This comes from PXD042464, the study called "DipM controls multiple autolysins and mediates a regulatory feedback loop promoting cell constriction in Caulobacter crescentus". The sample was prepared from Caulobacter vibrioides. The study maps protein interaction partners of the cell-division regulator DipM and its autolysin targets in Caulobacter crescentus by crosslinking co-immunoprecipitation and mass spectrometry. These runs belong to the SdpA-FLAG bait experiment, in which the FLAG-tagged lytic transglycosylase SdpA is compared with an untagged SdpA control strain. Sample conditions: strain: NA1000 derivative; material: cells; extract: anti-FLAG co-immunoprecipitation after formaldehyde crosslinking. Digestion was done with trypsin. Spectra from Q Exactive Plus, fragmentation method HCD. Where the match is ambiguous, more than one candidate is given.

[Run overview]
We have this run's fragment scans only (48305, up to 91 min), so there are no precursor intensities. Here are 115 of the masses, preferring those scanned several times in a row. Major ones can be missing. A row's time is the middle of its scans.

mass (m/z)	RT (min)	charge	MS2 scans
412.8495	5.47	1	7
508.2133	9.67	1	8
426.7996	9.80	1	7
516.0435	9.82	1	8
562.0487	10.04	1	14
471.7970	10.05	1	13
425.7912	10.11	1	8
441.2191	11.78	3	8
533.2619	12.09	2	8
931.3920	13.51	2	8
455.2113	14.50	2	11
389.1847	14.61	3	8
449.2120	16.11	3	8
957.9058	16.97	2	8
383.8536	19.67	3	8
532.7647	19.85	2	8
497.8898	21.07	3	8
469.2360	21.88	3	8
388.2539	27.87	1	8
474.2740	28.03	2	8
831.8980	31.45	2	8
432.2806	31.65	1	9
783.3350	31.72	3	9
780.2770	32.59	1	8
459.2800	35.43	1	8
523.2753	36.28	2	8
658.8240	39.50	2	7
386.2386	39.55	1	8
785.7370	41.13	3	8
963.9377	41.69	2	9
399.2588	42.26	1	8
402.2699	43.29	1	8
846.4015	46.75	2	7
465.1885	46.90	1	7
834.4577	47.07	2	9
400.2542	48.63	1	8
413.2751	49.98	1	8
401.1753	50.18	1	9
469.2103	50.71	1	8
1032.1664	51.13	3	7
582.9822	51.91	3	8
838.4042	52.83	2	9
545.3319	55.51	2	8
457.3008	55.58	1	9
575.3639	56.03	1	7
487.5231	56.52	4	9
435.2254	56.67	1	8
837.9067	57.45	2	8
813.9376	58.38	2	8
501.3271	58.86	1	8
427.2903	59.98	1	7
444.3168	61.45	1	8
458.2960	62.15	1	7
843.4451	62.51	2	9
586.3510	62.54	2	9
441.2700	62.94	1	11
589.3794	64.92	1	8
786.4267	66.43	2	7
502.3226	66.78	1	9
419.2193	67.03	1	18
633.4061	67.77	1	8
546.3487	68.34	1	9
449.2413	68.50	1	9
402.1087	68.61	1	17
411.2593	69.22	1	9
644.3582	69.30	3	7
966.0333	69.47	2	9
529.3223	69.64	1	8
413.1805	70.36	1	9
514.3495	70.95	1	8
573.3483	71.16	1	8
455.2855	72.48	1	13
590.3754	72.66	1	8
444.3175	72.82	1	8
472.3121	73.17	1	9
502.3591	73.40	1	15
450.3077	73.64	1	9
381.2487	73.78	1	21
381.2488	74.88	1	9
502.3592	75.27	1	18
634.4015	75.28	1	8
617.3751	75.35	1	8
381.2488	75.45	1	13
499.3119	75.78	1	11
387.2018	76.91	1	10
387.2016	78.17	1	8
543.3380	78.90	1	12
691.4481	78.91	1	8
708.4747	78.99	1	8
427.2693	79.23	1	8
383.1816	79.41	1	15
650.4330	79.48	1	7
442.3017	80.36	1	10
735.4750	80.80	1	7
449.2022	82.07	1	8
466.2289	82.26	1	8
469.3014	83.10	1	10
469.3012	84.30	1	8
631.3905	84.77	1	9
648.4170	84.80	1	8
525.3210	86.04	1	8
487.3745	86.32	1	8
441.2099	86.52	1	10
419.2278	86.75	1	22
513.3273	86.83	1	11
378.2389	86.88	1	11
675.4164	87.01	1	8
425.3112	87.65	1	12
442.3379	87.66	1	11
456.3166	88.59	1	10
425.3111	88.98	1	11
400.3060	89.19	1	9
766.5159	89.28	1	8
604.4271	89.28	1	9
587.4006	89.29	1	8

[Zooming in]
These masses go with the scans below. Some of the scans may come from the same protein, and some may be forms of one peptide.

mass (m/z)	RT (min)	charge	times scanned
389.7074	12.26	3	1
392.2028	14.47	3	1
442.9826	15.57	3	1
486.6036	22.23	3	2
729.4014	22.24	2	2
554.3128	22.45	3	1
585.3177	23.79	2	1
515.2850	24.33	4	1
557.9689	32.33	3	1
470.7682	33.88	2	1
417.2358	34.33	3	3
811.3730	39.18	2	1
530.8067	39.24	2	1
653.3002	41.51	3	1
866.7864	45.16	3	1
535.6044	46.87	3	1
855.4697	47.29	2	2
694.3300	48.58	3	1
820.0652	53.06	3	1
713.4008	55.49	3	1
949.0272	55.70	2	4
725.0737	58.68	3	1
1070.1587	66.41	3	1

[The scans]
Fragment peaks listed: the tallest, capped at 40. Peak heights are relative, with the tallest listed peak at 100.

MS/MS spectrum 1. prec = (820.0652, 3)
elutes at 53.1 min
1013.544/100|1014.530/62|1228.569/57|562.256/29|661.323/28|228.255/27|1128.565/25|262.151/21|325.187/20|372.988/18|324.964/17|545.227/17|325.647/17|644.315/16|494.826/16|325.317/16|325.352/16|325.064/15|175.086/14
Call: not identified

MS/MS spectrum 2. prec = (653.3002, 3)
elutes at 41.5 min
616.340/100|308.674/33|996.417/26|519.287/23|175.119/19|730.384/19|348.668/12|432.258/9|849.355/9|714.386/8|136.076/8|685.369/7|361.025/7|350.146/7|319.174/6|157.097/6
Call: GAFSAHDYFMTNPSLSGR
Estimated confidence: 90%
Source protein: Polyphosphate kinase (ppk1, A0A0H3C7E3)
Annotated peaks:
616.340/100 y6+|308.674/33 y6++|996.417/26 b9+|519.287/23 y5+|175.119/19 y1+|730.384/19 y7+|348.668/12 unknown|432.258/9 y4+|849.355/9 b8+|714.386/8 unknown|136.076/8 imm Y|685.369/7 unknown|361.025/7 unknown|350.146/7 unknown|319.174/6 y3+|157.097/6 unknown

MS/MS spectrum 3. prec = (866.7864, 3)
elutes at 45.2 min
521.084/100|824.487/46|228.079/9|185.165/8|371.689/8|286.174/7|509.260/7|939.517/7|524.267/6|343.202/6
Call: TALAM[+15.9949]GGDRGVLITTDADPEPLAVAK
Estimated confidence: 60%
Other possibilities: other, probability 40%
Source protein: Electron transfer flavoprotein subunit beta (CCNA_00764, A0A0H3C4K0), if the peptide is right
Annotated peaks:
521.084/100 unknown|824.487/46 y8+|228.079/9 unknown|185.165/8 unknown|371.689/8 unknown|286.174/7 b3+|509.260/7 unknown|939.517/7 y9+|524.267/6 unknown|343.202/6 unknown

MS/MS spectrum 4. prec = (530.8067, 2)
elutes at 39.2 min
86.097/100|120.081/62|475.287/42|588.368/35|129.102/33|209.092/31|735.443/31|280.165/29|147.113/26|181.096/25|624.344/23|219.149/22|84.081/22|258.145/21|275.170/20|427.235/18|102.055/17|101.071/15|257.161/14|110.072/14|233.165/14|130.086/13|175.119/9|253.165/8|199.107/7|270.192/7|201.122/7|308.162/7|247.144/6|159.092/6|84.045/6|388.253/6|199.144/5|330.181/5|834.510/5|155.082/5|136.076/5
Call: EPVFISIQK
Estimated confidence: 99%
Source protein: ExbD-family protein (CCNA_00324, A0A0H3C4A4)
Annotated peaks:
86.097/100 imm L/I|120.081/62 imm F|475.287/42 y4+|588.368/35 y5+|129.102/33 y1-H2O+|209.092/31 b2-H2O+|735.443/31 y6+|280.165/29 unknown|147.113/26 y1+|181.096/25 unknown|624.344/23 unknown|219.149/22 int. VF-CO|84.081/22 imm K-NH3|258.145/21 y2-NH3+|275.170/20 y2+|427.235/18 unknown|102.055/17 a1+|101.071/15 imm Q|257.161/14 y2-H2O+|110.072/14 unknown|233.165/14 unknown|130.086/13 y1-NH3+|175.119/9 unknown|253.165/8 unknown|199.107/7 a2+|270.192/7 unknown|201.122/7 int. IS|308.162/7 b3-H2O+|247.144/6 int. VF|159.092/6 unknown|84.045/6 imm E-H2O|388.253/6 y3+|199.144/5 unknown|330.181/5 unknown|834.510/5 y7+|155.082/5 unknown|136.076/5 unknown

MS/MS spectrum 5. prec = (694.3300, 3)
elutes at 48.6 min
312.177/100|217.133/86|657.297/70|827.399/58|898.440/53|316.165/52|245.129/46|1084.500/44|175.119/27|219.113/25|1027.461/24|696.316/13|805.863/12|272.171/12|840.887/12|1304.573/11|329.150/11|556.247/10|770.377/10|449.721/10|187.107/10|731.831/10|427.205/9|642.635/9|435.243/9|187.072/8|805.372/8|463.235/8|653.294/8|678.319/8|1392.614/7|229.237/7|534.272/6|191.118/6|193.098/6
Call: GVPFAFASGYGEAGLTEDHR
Estimated confidence: 99%
Source protein: Single domain receiver protein MrrA (mrrA, A0A0H3CCE3)
Annotated peaks:
312.177/100 y2+|217.133/86 int. PF-CO|657.297/70 y5+|827.399/58 y7+|898.440/53 y8+|316.165/52 int. PFA|245.129/46 int. PF|1084.500/44 y10+|175.119/27 y1+|219.113/25 int. FA|1027.461/24 y9+|696.316/13 y13++|805.863/12 unknown|272.171/12 unknown|840.887/12 y16++|1304.573/11 y12+|329.150/11 y5++|556.247/10 y4+|770.377/10 y6+|449.721/10 y8++|187.107/10 unknown|731.831/10 y14++|427.205/9 y3+|642.635/9 unknown|435.243/9 unknown|187.072/8 int. GE|805.372/8 y15++|463.235/8 int. PFAF|653.294/8 unknown|678.319/8 unknown|1392.614/7 unknown|229.237/7 unknown|534.272/6 int. PFAFA|191.118/6 int. FA-CO|193.098/6 unknown

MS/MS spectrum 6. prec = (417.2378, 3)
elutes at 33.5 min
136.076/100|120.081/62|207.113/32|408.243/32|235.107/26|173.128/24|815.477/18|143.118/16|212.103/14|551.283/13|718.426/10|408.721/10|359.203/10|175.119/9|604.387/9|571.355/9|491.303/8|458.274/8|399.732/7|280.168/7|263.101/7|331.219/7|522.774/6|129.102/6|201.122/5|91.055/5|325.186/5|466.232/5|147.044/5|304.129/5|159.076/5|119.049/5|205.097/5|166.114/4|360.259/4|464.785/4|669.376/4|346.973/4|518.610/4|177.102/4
Call: YASLPNIMK[+14.0157]AK
Estimated confidence: 80%
Other possibilities: YASLPNIMKAK[+14.0157], probability 10%
Localization is not certain.
Source protein: Electron transfer flavoprotein subunit beta (CCNA_00764, A0A0H3C4K0)
Annotated peaks (best match):
136.076/100 imm Y|120.081/62 unknown|207.113/32 a2+|408.243/32 y7++|235.107/26 b2+|173.128/24 unknown|815.477/18 y7+|143.118/16 unknown|212.103/14 int. PN|551.283/13 unknown|718.426/10 y6+|408.721/10 unknown|359.203/10 unknown|175.119/9 unknown|604.387/9 y5+|571.355/9 unknown|491.303/8 y4+|458.274/8 unknown|399.732/7 y7-NH3++|280.168/7 unknown|263.101/7 unknown|331.219/7 unknown|522.774/6 unknown|129.102/6 y1-H2O+|201.122/5 y2-NH3+|91.055/5 unknown|325.186/5 int. LPN|466.232/5 unknown|147.044/5 unknown|304.129/5 b3-H2O+|159.076/5 int. AS|119.049/5 unknown|205.097/5 unknown|166.114/4 unknown|360.259/4 y3+|464.785/4 y8++|669.376/4 int. PNIMK[+14.0157]A|346.973/4 unknown|518.610/4 unknown|177.102/4 unknown

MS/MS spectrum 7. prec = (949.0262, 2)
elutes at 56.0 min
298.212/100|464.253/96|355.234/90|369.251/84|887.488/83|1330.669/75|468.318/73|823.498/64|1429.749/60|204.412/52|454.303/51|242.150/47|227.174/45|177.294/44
Call: LLAAVVAEENPNLVLM[+15.9949]GK
Estimated confidence: 90%
Source protein: Electron transfer flavoprotein subunit beta (CCNA_00764, A0A0H3C4K0)
Annotated peaks:
298.212/100 b3+|464.253/96 y4+|355.234/90 int. LAAV|369.251/84 b4+|887.488/83 y8+|1330.669/75 y12+|468.318/73 b5+|823.498/64 y8-CH4SO+|1429.749/60 y13+|204.412/52 unknown|454.303/51 unknown|242.150/47 int. AAV|227.174/45 b2+|177.294/44 unknown

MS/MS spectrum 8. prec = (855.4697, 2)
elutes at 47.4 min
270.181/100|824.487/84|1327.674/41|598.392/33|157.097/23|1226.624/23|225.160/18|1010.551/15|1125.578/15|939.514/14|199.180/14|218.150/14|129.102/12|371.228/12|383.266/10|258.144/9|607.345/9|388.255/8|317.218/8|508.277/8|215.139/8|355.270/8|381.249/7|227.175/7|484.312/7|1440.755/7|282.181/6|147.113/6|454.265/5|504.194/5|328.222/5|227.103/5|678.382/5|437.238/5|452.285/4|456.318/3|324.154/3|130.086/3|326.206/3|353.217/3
Call: GVLITTDADPEPLAVAK
Estimated confidence: 99%
Source protein: Electron transfer flavoprotein subunit beta (CCNA_00764, A0A0H3C4K0)
Annotated peaks:
270.181/100 b3+|824.487/84 y8+|1327.674/41 y13+|598.392/33 y6+|157.097/23 b2+|1226.624/23 y12+|225.160/18 unknown|1010.551/15 y10+|1125.578/15 y11+|939.514/14 y9+|199.180/14 int. LI-CO|218.150/14 y2+|129.102/12 a2+|371.228/12 y4-NH3+|383.266/10 b4+|258.144/9 unknown|607.345/9 int. PEPLAV|388.255/8 y4+|317.218/8 y3+|508.277/8 int. PEPLA|215.139/8 int. IT|355.270/8 a4+|381.249/7 int. PLAV|227.175/7 int. LI|484.312/7 b5+|1440.755/7 y14+|282.181/6 int. PLA|147.113/6 y1+|454.265/5 unknown|504.194/5 unknown|328.222/5 int. LIT|227.103/5 int. PE|678.382/5 unknown|437.238/5 int. PEPL|452.285/4 int. PLAVA|456.318/3 a5+|324.154/3 int. PEP|130.086/3 y1-NH3+|326.206/3 unknown|353.217/3 unknown

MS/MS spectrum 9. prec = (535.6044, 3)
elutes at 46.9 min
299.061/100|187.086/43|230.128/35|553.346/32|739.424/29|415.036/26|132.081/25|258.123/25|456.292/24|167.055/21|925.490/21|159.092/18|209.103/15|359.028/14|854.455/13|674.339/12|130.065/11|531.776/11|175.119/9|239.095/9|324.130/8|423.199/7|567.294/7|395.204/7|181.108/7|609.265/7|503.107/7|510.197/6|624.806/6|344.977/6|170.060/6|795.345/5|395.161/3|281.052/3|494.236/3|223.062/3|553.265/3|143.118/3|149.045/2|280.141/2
Call: AWVDAHADWPPLAR
Estimated confidence: 99%
Source protein: Methionine--tRNA ligase (metG, B8H5U4)
Annotated peaks:
299.061/100 unknown|187.086/43 unknown|230.128/35 a2+|553.346/32 y5+|739.424/29 y6+|415.036/26 unknown|132.081/25 unknown|258.123/25 b2+|456.292/24 y4+|167.055/21 unknown|925.490/21 y8+|159.092/18 imm W|209.103/15 int. AH|359.028/14 unknown|854.455/13 y7+|674.339/12 y12++|130.065/11 unknown|531.776/11 y9++|175.119/9 y1+|239.095/9 unknown|324.130/8 int. DAH|423.199/7 int. VDAH|567.294/7 y10++|395.204/7 unknown|181.108/7 int. AH-CO|609.265/7 unknown|503.107/7 unknown|510.197/6 unknown|624.806/6 y11++|344.977/6 unknown|170.060/6 unknown|795.345/5 unknown|395.161/3 unknown|281.052/3 unknown|494.236/3 unknown|223.062/3 unknown|553.265/3 unknown|143.118/3 unknown|149.045/2 unknown|280.141/2 int. AHA

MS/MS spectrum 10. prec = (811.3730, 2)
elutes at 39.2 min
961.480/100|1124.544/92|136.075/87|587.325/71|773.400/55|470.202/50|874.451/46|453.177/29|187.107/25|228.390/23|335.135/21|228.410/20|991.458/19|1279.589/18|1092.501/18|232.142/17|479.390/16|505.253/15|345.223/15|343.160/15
Call: YGGGYYSTWGGQLGR
Estimated confidence: 99%
Source protein: Conserved hypothetical membrane protein (CCNA_02451, A0A0H3CAP1)
Annotated peaks:
961.480/100 y9+|1124.544/92 y10+|136.075/87 imm Y|587.325/71 y6+|773.400/55 y7+|470.202/50 unknown|874.451/46 y8+|453.177/29 unknown|187.107/25 unknown|228.390/23 unknown|335.135/21 b4+|228.410/20 unknown|991.458/19 unknown|1279.589/18 unknown|1092.501/18 unknown|232.142/17 y2+|479.390/16 unknown|505.253/15 unknown|345.223/15 y3+|343.160/15 unknown

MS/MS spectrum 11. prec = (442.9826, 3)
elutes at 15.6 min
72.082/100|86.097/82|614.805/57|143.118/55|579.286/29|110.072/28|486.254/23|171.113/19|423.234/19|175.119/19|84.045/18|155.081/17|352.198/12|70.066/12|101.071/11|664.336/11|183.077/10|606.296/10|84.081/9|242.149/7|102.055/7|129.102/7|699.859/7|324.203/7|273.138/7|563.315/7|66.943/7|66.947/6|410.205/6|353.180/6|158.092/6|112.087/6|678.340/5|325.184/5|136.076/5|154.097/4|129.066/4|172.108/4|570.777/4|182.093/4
Call: unidentified

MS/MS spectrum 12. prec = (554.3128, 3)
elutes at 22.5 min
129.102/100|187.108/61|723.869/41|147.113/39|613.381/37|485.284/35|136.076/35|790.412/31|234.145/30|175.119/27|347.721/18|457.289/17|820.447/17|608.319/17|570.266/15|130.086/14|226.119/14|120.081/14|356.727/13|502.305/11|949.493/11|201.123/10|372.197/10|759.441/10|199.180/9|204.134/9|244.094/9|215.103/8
Call: RSAGIKVETASDLVSK
Estimated confidence: 99%
Source protein: Electron transfer flavoprotein subunit beta (CCNA_00764, A0A0H3C4K0)
Annotated peaks:
129.102/100 y1-H2O+|187.108/61 unknown|723.869/41 unknown|147.113/39 y1+|613.381/37 b6+|485.284/35 b5+|136.076/35 unknown|790.412/31 unknown|234.145/30 y2+|175.119/27 unknown|347.721/18 b7-H2O++|457.289/17 a5+|820.447/17 y8+|608.319/17 b12++|570.266/15 unknown|130.086/14 y1-NH3+|226.119/14 unknown|120.081/14 unknown|356.727/13 b7++|502.305/11 unknown|949.493/11 y9+|201.123/10 unknown|372.197/10 b4+|759.441/10 unknown|199.180/9 unknown|204.134/9 unknown|244.094/9 unknown|215.103/8 unknown

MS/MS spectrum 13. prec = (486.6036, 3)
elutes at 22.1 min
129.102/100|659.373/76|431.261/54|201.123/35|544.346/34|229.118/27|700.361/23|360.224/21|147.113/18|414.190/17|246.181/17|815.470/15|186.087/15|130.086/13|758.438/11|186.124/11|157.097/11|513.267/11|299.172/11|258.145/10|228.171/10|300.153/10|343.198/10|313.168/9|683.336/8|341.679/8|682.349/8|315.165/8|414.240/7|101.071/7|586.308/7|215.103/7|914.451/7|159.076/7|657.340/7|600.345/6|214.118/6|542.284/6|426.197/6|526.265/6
Call: VKADQTGVDLANVK
Estimated confidence: 99%
Source protein: Electron transfer flavoprotein subunit beta (CCNA_00764, A0A0H3C4K0)
Annotated peaks:
129.102/100 y1-H2O+|659.373/76 y6+|431.261/54 y4+|201.123/35 int. DL-CO|544.346/34 y5+|229.118/27 int. DL|700.361/23 b7+|360.224/21 y3+|147.113/18 y1+|414.190/17 unknown|246.181/17 y2+|815.470/15 y8+|186.087/15 int. AN|130.086/13 y1-NH3+|758.438/11 y7+|186.124/11 int. NV-CO|157.097/11 int. GV|513.267/11 unknown|299.172/11 int. LAN|258.145/10 int. TGV|228.171/10 b2+|300.153/10 int. DLA|343.198/10 y3-NH3+|313.168/9 b6-H2O++|683.336/8 b7-NH3+|341.679/8 b7-H2O++|682.349/8 b7-H2O+|315.165/8 int. KAD|414.240/7 b4+|101.071/7 imm Q|586.308/7 unknown|215.103/7 int. VD|914.451/7 b9+|159.076/7 int. TG|657.340/7 unknown|600.345/6 unknown|214.118/6 int. NV|542.284/6 unknown|426.197/6 unknown|526.265/6 unknown

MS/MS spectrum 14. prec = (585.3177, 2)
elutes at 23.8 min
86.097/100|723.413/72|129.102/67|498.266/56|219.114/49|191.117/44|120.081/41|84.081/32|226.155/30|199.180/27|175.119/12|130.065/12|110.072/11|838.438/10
Call: AFLDPKPPER
Estimated confidence: 99%
Source protein: Uncharacterized protein (CCNA_03673, A0A0H3CFL5)
Annotated peaks:
86.097/100 imm L/I|723.413/72 y6+|129.102/67 unknown|498.266/56 y4+|219.114/49 b2+|191.117/44 a2+|120.081/41 imm F|84.081/32 imm K-NH3|226.155/30 int. PK|199.180/27 unknown|175.119/12 y1+|130.065/12 unknown|110.072/11 unknown|838.438/10 y7+

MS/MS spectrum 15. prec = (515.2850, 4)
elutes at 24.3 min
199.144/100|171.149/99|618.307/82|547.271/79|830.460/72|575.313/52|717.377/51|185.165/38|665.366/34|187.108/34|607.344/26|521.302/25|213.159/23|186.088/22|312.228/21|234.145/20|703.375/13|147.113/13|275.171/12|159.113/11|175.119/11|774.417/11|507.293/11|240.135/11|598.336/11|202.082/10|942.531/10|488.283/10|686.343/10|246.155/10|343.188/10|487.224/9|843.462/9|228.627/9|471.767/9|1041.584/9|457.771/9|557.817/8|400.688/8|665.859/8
Call: VKKGESLEAVATAAQSNVQK
Estimated confidence: 90%
Source protein: Parvulin-like PPIase (CCNA_01971, A0A0H3C975)
Annotated peaks:
199.144/100 unknown|171.149/99 unknown|618.307/82 unknown|547.271/79 unknown|830.460/72 unknown|575.313/52 y5+|717.377/51 unknown|185.165/38 unknown|665.366/34 unknown|187.108/34 unknown|607.344/26 b12++|521.302/25 b10++|213.159/23 unknown|186.088/22 unknown|312.228/21 unknown|234.145/20 unknown|703.375/13 y6+|147.113/13 y1+|275.171/12 y2+|159.113/11 unknown|175.119/11 unknown|774.417/11 y7+|507.293/11 unknown|240.135/11 unknown|598.336/11 b12-H2O++|202.082/10 unknown|942.531/10 b9+|488.283/10 y4+|686.343/10 y6-NH3+|246.155/10 unknown|343.188/10 y6-H2O++|487.224/9 unknown|843.462/9 unknown|228.627/9 unknown|471.767/9 b9++|1041.584/9 b10+|457.771/9 unknown|557.817/8 unknown|400.688/8 unknown|665.859/8 unknown

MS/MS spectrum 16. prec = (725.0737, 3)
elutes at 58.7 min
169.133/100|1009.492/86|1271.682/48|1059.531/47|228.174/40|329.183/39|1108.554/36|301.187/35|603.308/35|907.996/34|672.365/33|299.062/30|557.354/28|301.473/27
Call: SAGIKVETASDLVSKLNTAGVL
Estimated confidence: 60%
Other possibilities: other, probability 40%
Source protein: Electron transfer flavoprotein subunit beta (CCNA_00764, A0A0H3C4K0), if the peptide is right
Annotated peaks:
169.133/100 unknown|1009.492/86 unknown|1271.682/48 b13+|1059.531/47 b11+|228.174/40 unknown|329.183/39 b4+|1108.554/36 unknown|301.187/35 a4+|603.308/35 unknown|907.996/34 b18++|672.365/33 unknown|299.062/30 unknown|557.354/28 unknown|301.473/27 unknown

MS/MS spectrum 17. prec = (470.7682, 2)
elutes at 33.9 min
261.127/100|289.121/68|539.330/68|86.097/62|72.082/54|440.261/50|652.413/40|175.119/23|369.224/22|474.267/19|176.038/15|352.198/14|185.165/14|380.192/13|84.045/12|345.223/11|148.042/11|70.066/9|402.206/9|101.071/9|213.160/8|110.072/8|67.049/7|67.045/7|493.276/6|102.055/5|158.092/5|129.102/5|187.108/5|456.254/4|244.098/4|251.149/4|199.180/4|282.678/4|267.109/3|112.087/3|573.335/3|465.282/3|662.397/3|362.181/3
Call: not identified
Several fragments fit a peptide of similar m/z: IEHLVQDVEGLR, 3+, precursor 469.93. Ions: y1+ 175.119, y3+ 345.223, b3+ 380.192, y4+ 474.267, b4+ 493.276, y5+ 573.335

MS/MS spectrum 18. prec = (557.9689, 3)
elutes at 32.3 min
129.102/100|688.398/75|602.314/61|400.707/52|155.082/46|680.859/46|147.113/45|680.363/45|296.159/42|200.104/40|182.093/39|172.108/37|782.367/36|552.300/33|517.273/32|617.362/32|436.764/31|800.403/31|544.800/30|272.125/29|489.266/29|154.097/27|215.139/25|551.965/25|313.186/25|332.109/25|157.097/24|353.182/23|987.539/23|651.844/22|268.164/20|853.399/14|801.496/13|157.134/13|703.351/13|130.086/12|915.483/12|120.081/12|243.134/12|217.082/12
Call: QAIGVDTDALAKAEAAK
Estimated confidence: 99%
Source protein: Parvulin-like PPIase (CCNA_01971, A0A0H3C975)
Annotated peaks:
129.102/100 y1-H2O+|688.398/75 y7+|602.314/61 y12++|400.707/52 unknown|155.082/46 unknown|680.859/46 y14++ 13C|147.113/45 y1+|680.363/45 y14++|296.159/42 b3-NH3+|200.104/40 b2+|182.093/39 b2-H2O+|172.108/37 a2+|782.367/36 b8-H2O+|552.300/33 prec-NH3+++|517.273/32 unknown|617.362/32 y6+|436.764/31 y9++|800.403/31 unknown|544.800/30 y11++|272.125/29 int. GVD|489.266/29 y5+|154.097/27 unknown|215.139/25 unknown|551.965/25 prec-H2O+++|313.186/25 b3+|332.109/25 int. DTD|157.097/24 int. GV|353.182/23 b4-NH3+|987.539/23 y10+|651.844/22 y13++|268.164/20 unknown|853.399/14 b9-H2O+|801.496/13 unknown|157.134/13 unknown|703.351/13 unknown|130.086/12 y1-NH3+|915.483/12 unknown|120.081/12 unknown|243.134/12 unknown|217.082/12 int. DT

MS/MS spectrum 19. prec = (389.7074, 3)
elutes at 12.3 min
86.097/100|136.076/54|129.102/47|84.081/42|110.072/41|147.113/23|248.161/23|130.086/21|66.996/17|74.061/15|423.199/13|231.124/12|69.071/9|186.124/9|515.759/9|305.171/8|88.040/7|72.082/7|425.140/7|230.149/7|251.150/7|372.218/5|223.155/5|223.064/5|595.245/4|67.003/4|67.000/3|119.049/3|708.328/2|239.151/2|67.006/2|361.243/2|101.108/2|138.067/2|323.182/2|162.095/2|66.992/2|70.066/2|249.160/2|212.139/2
Call: unidentified

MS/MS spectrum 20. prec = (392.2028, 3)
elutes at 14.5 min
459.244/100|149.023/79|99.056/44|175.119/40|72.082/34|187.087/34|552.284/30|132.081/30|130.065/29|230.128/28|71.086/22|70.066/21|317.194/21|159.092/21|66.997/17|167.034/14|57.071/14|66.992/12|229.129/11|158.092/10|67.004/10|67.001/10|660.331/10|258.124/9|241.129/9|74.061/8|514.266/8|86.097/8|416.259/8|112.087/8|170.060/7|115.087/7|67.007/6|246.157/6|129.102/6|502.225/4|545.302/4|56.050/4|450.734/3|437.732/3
Call: AWTRDEVAAR
Estimated confidence: 99%
Source protein: Succinyl-CoA:3-ketoacid-coenzyme A transferase subunit B (CCNA_00207, A0A0H3C682)
Annotated peaks:
459.244/100 y8++|149.023/79 unknown|99.056/44 unknown|175.119/40 y1+|72.082/34 imm V|187.087/34 unknown|552.284/30 y9++|132.081/30 unknown|130.065/29 unknown|230.128/28 a2+|71.086/22 unknown|70.066/21 unknown|317.194/21 y3+|159.092/21 imm W|66.997/17 unknown|167.034/14 unknown|57.071/14 unknown|66.992/12 unknown|229.129/11 y2-NH3+|158.092/10 y1-NH3+|67.004/10 unknown|67.001/10 unknown|660.331/10 y6+|258.124/9 b2+|241.129/9 unknown|74.061/8 imm T|514.266/8 unknown|86.097/8 unknown|416.259/8 y4+|112.087/8 imm R-NH3|170.060/7 unknown|115.087/7 unknown|67.007/6 unknown|246.157/6 y2+|129.102/6 unknown|502.225/4 int. TRDE|545.302/4 y5+|56.050/4 unknown|450.734/3 y8-NH3++|437.732/3 unknown

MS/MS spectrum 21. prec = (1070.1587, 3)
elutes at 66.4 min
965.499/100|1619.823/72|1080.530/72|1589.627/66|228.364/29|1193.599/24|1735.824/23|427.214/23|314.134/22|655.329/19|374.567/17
Call: ARGDQC[+57.0215]DNC[+57.0215]GNLLDPTDLIDPYSVISGSR
Estimated confidence: 60%
Other possibilities: other, probability 40%
Source protein: Methionine--tRNA ligase (metG, B8H5U4), if the peptide is right
Annotated peaks:
965.499/100 y9+|1619.823/72 y15+|1080.530/72 y10+|1589.627/66 b14+|228.364/29 unknown|1193.599/24 y11+|1735.824/23 unknown|427.214/23 int. LDPT|314.134/22 int. DPT|655.329/19 int. PTDLID|374.567/17 unknown

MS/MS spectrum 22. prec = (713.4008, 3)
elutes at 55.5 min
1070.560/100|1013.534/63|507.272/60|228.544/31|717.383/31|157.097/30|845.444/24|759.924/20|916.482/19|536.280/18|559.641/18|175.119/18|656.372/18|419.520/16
Call: GVATEVVIVSIGPAQAQETIR
Estimated confidence: 90%
Source protein: Electron transfer flavoprotein subunit beta (CCNA_00764, A0A0H3C4K0)
Annotated peaks:
1070.560/100 y10+|1013.534/63 y9+|507.272/60 y9++|228.544/31 unknown|717.383/31 y6+|157.097/30 b2+|845.444/24 y7+|759.924/20 unknown|916.482/19 y8+|536.280/18 unknown|559.641/18 unknown|175.119/18 y1+|656.372/18 unknown|419.520/16 unknown

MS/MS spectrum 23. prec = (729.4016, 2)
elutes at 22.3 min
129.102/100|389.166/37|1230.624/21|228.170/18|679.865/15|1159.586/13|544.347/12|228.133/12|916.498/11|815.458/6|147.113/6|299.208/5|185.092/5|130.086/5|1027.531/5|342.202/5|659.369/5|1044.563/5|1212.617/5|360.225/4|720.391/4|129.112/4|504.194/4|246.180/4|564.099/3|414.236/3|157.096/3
The same neutral mass as scan 13, at another charge and at about the same time. Shared peaks include that scan's b2+, b4+, y1+, y2+, y3+, y5+, y6+ and y8+.
Call: VKADQTGVDLANVK
Estimated confidence: 99%
Source protein: Electron transfer flavoprotein subunit beta (CCNA_00764, A0A0H3C4K0)
Annotated peaks:
129.102/100 y1-H2O+|389.166/37 unknown|1230.624/21 y12+|228.170/18 b2+|679.865/15 y13++|1159.586/13 y11+|544.347/12 y5+|228.133/12 unknown|916.498/11 y9+|815.458/6 y8+|147.113/6 y1+|299.208/5 b3+|185.092/5 unknown|130.086/5 y1-NH3+|1027.531/5 b10+|342.202/5 unknown|659.369/5 y6+|1044.563/5 y10+|1212.617/5 b12+|360.225/4 y3+|720.391/4 prec-H2O++|129.112/4 unknown|504.194/4 unknown|246.180/4 y2+|564.099/3 unknown|414.236/3 b4+|157.096/3 int. GV

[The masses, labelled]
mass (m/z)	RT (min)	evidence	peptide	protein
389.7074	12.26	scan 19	not assigned	-
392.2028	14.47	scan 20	AWTRDEVAAR	Succinyl-CoA:3-ketoacid-coenzyme A transferase subunit B (A0A0H3C682)
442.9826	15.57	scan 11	not assigned	-
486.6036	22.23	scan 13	VKADQTGVDLANVK	Electron transfer flavoprotein subunit beta (A0A0H3C4K0)
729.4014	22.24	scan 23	VKADQTGVDLANVK	Electron transfer flavoprotein subunit beta (A0A0H3C4K0)
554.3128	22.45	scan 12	RSAGIKVETASDLVSK	Electron transfer flavoprotein subunit beta (A0A0H3C4K0)
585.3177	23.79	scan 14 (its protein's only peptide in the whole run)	AFLDPKPPER	Uncharacterized protein (A0A0H3CFL5) (rests on one peptide)
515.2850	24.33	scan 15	VKKGESLEAVATAAQSNVQK	Parvulin-like PPIase (A0A0H3C975)
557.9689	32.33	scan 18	QAIGVDTDALAKAEAAK	Parvulin-like PPIase (A0A0H3C975)
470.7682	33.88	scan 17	not assigned	-
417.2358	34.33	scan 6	YASLPNIMK[+14.0157]AK (site uncertain)	Electron transfer flavoprotein subunit beta (A0A0H3C4K0)
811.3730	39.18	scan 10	YGGGYYSTWGGQLGR	Conserved hypothetical membrane protein (A0A0H3CAP1)
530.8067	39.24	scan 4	EPVFISIQK	ExbD-family protein (A0A0H3C4A4)
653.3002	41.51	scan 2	GAFSAHDYFMTNPSLSGR	ppk1
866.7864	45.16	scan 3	TALAM[+15.9949]GGDRGVLITTDADPEPLAVAK (uncertain)	Electron transfer flavoprotein subunit beta (A0A0H3C4K0), if the peptide is right
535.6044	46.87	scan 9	AWVDAHADWPPLAR	metG
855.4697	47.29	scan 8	GVLITTDADPEPLAVAK	Electron transfer flavoprotein subunit beta (A0A0H3C4K0)
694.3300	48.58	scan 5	GVPFAFASGYGEAGLTEDHR	mrrA
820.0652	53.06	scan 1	not assigned	-
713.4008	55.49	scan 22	GVATEVVIVSIGPAQAQETIR	Electron transfer flavoprotein subunit beta (A0A0H3C4K0)
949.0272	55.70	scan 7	LLAAVVAEENPNLVLM[+15.9949]GK	Electron transfer flavoprotein subunit beta (A0A0H3C4K0)
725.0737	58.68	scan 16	SAGIKVETASDLVSKLNTAGVL (uncertain)	Electron transfer flavoprotein subunit beta (A0A0H3C4K0), if the peptide is right
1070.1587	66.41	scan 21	ARGDQC[+57.0215]DNC[+57.0215]GNLLDPTDLIDPYSVISGSR (uncertain)	metG, if the peptide is right

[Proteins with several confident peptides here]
- Scans 6, 7, 8, 12, 13, 22 and 23: 6 peptides of Electron transfer flavoprotein subunit beta (CCNA_00764, A0A0H3C4K0). These scans cover residues 19-32, 53-73, 83-117, 185-195 and 226-241 of its 248 residues. Scans 3 and 16 may belong here too.
- Scans 15 and 18: 2 peptides of Parvulin-like PPIase (CCNA_01971, A0A0H3C975). These scans cover residues 511-530 and 632-648 of its 654 residues.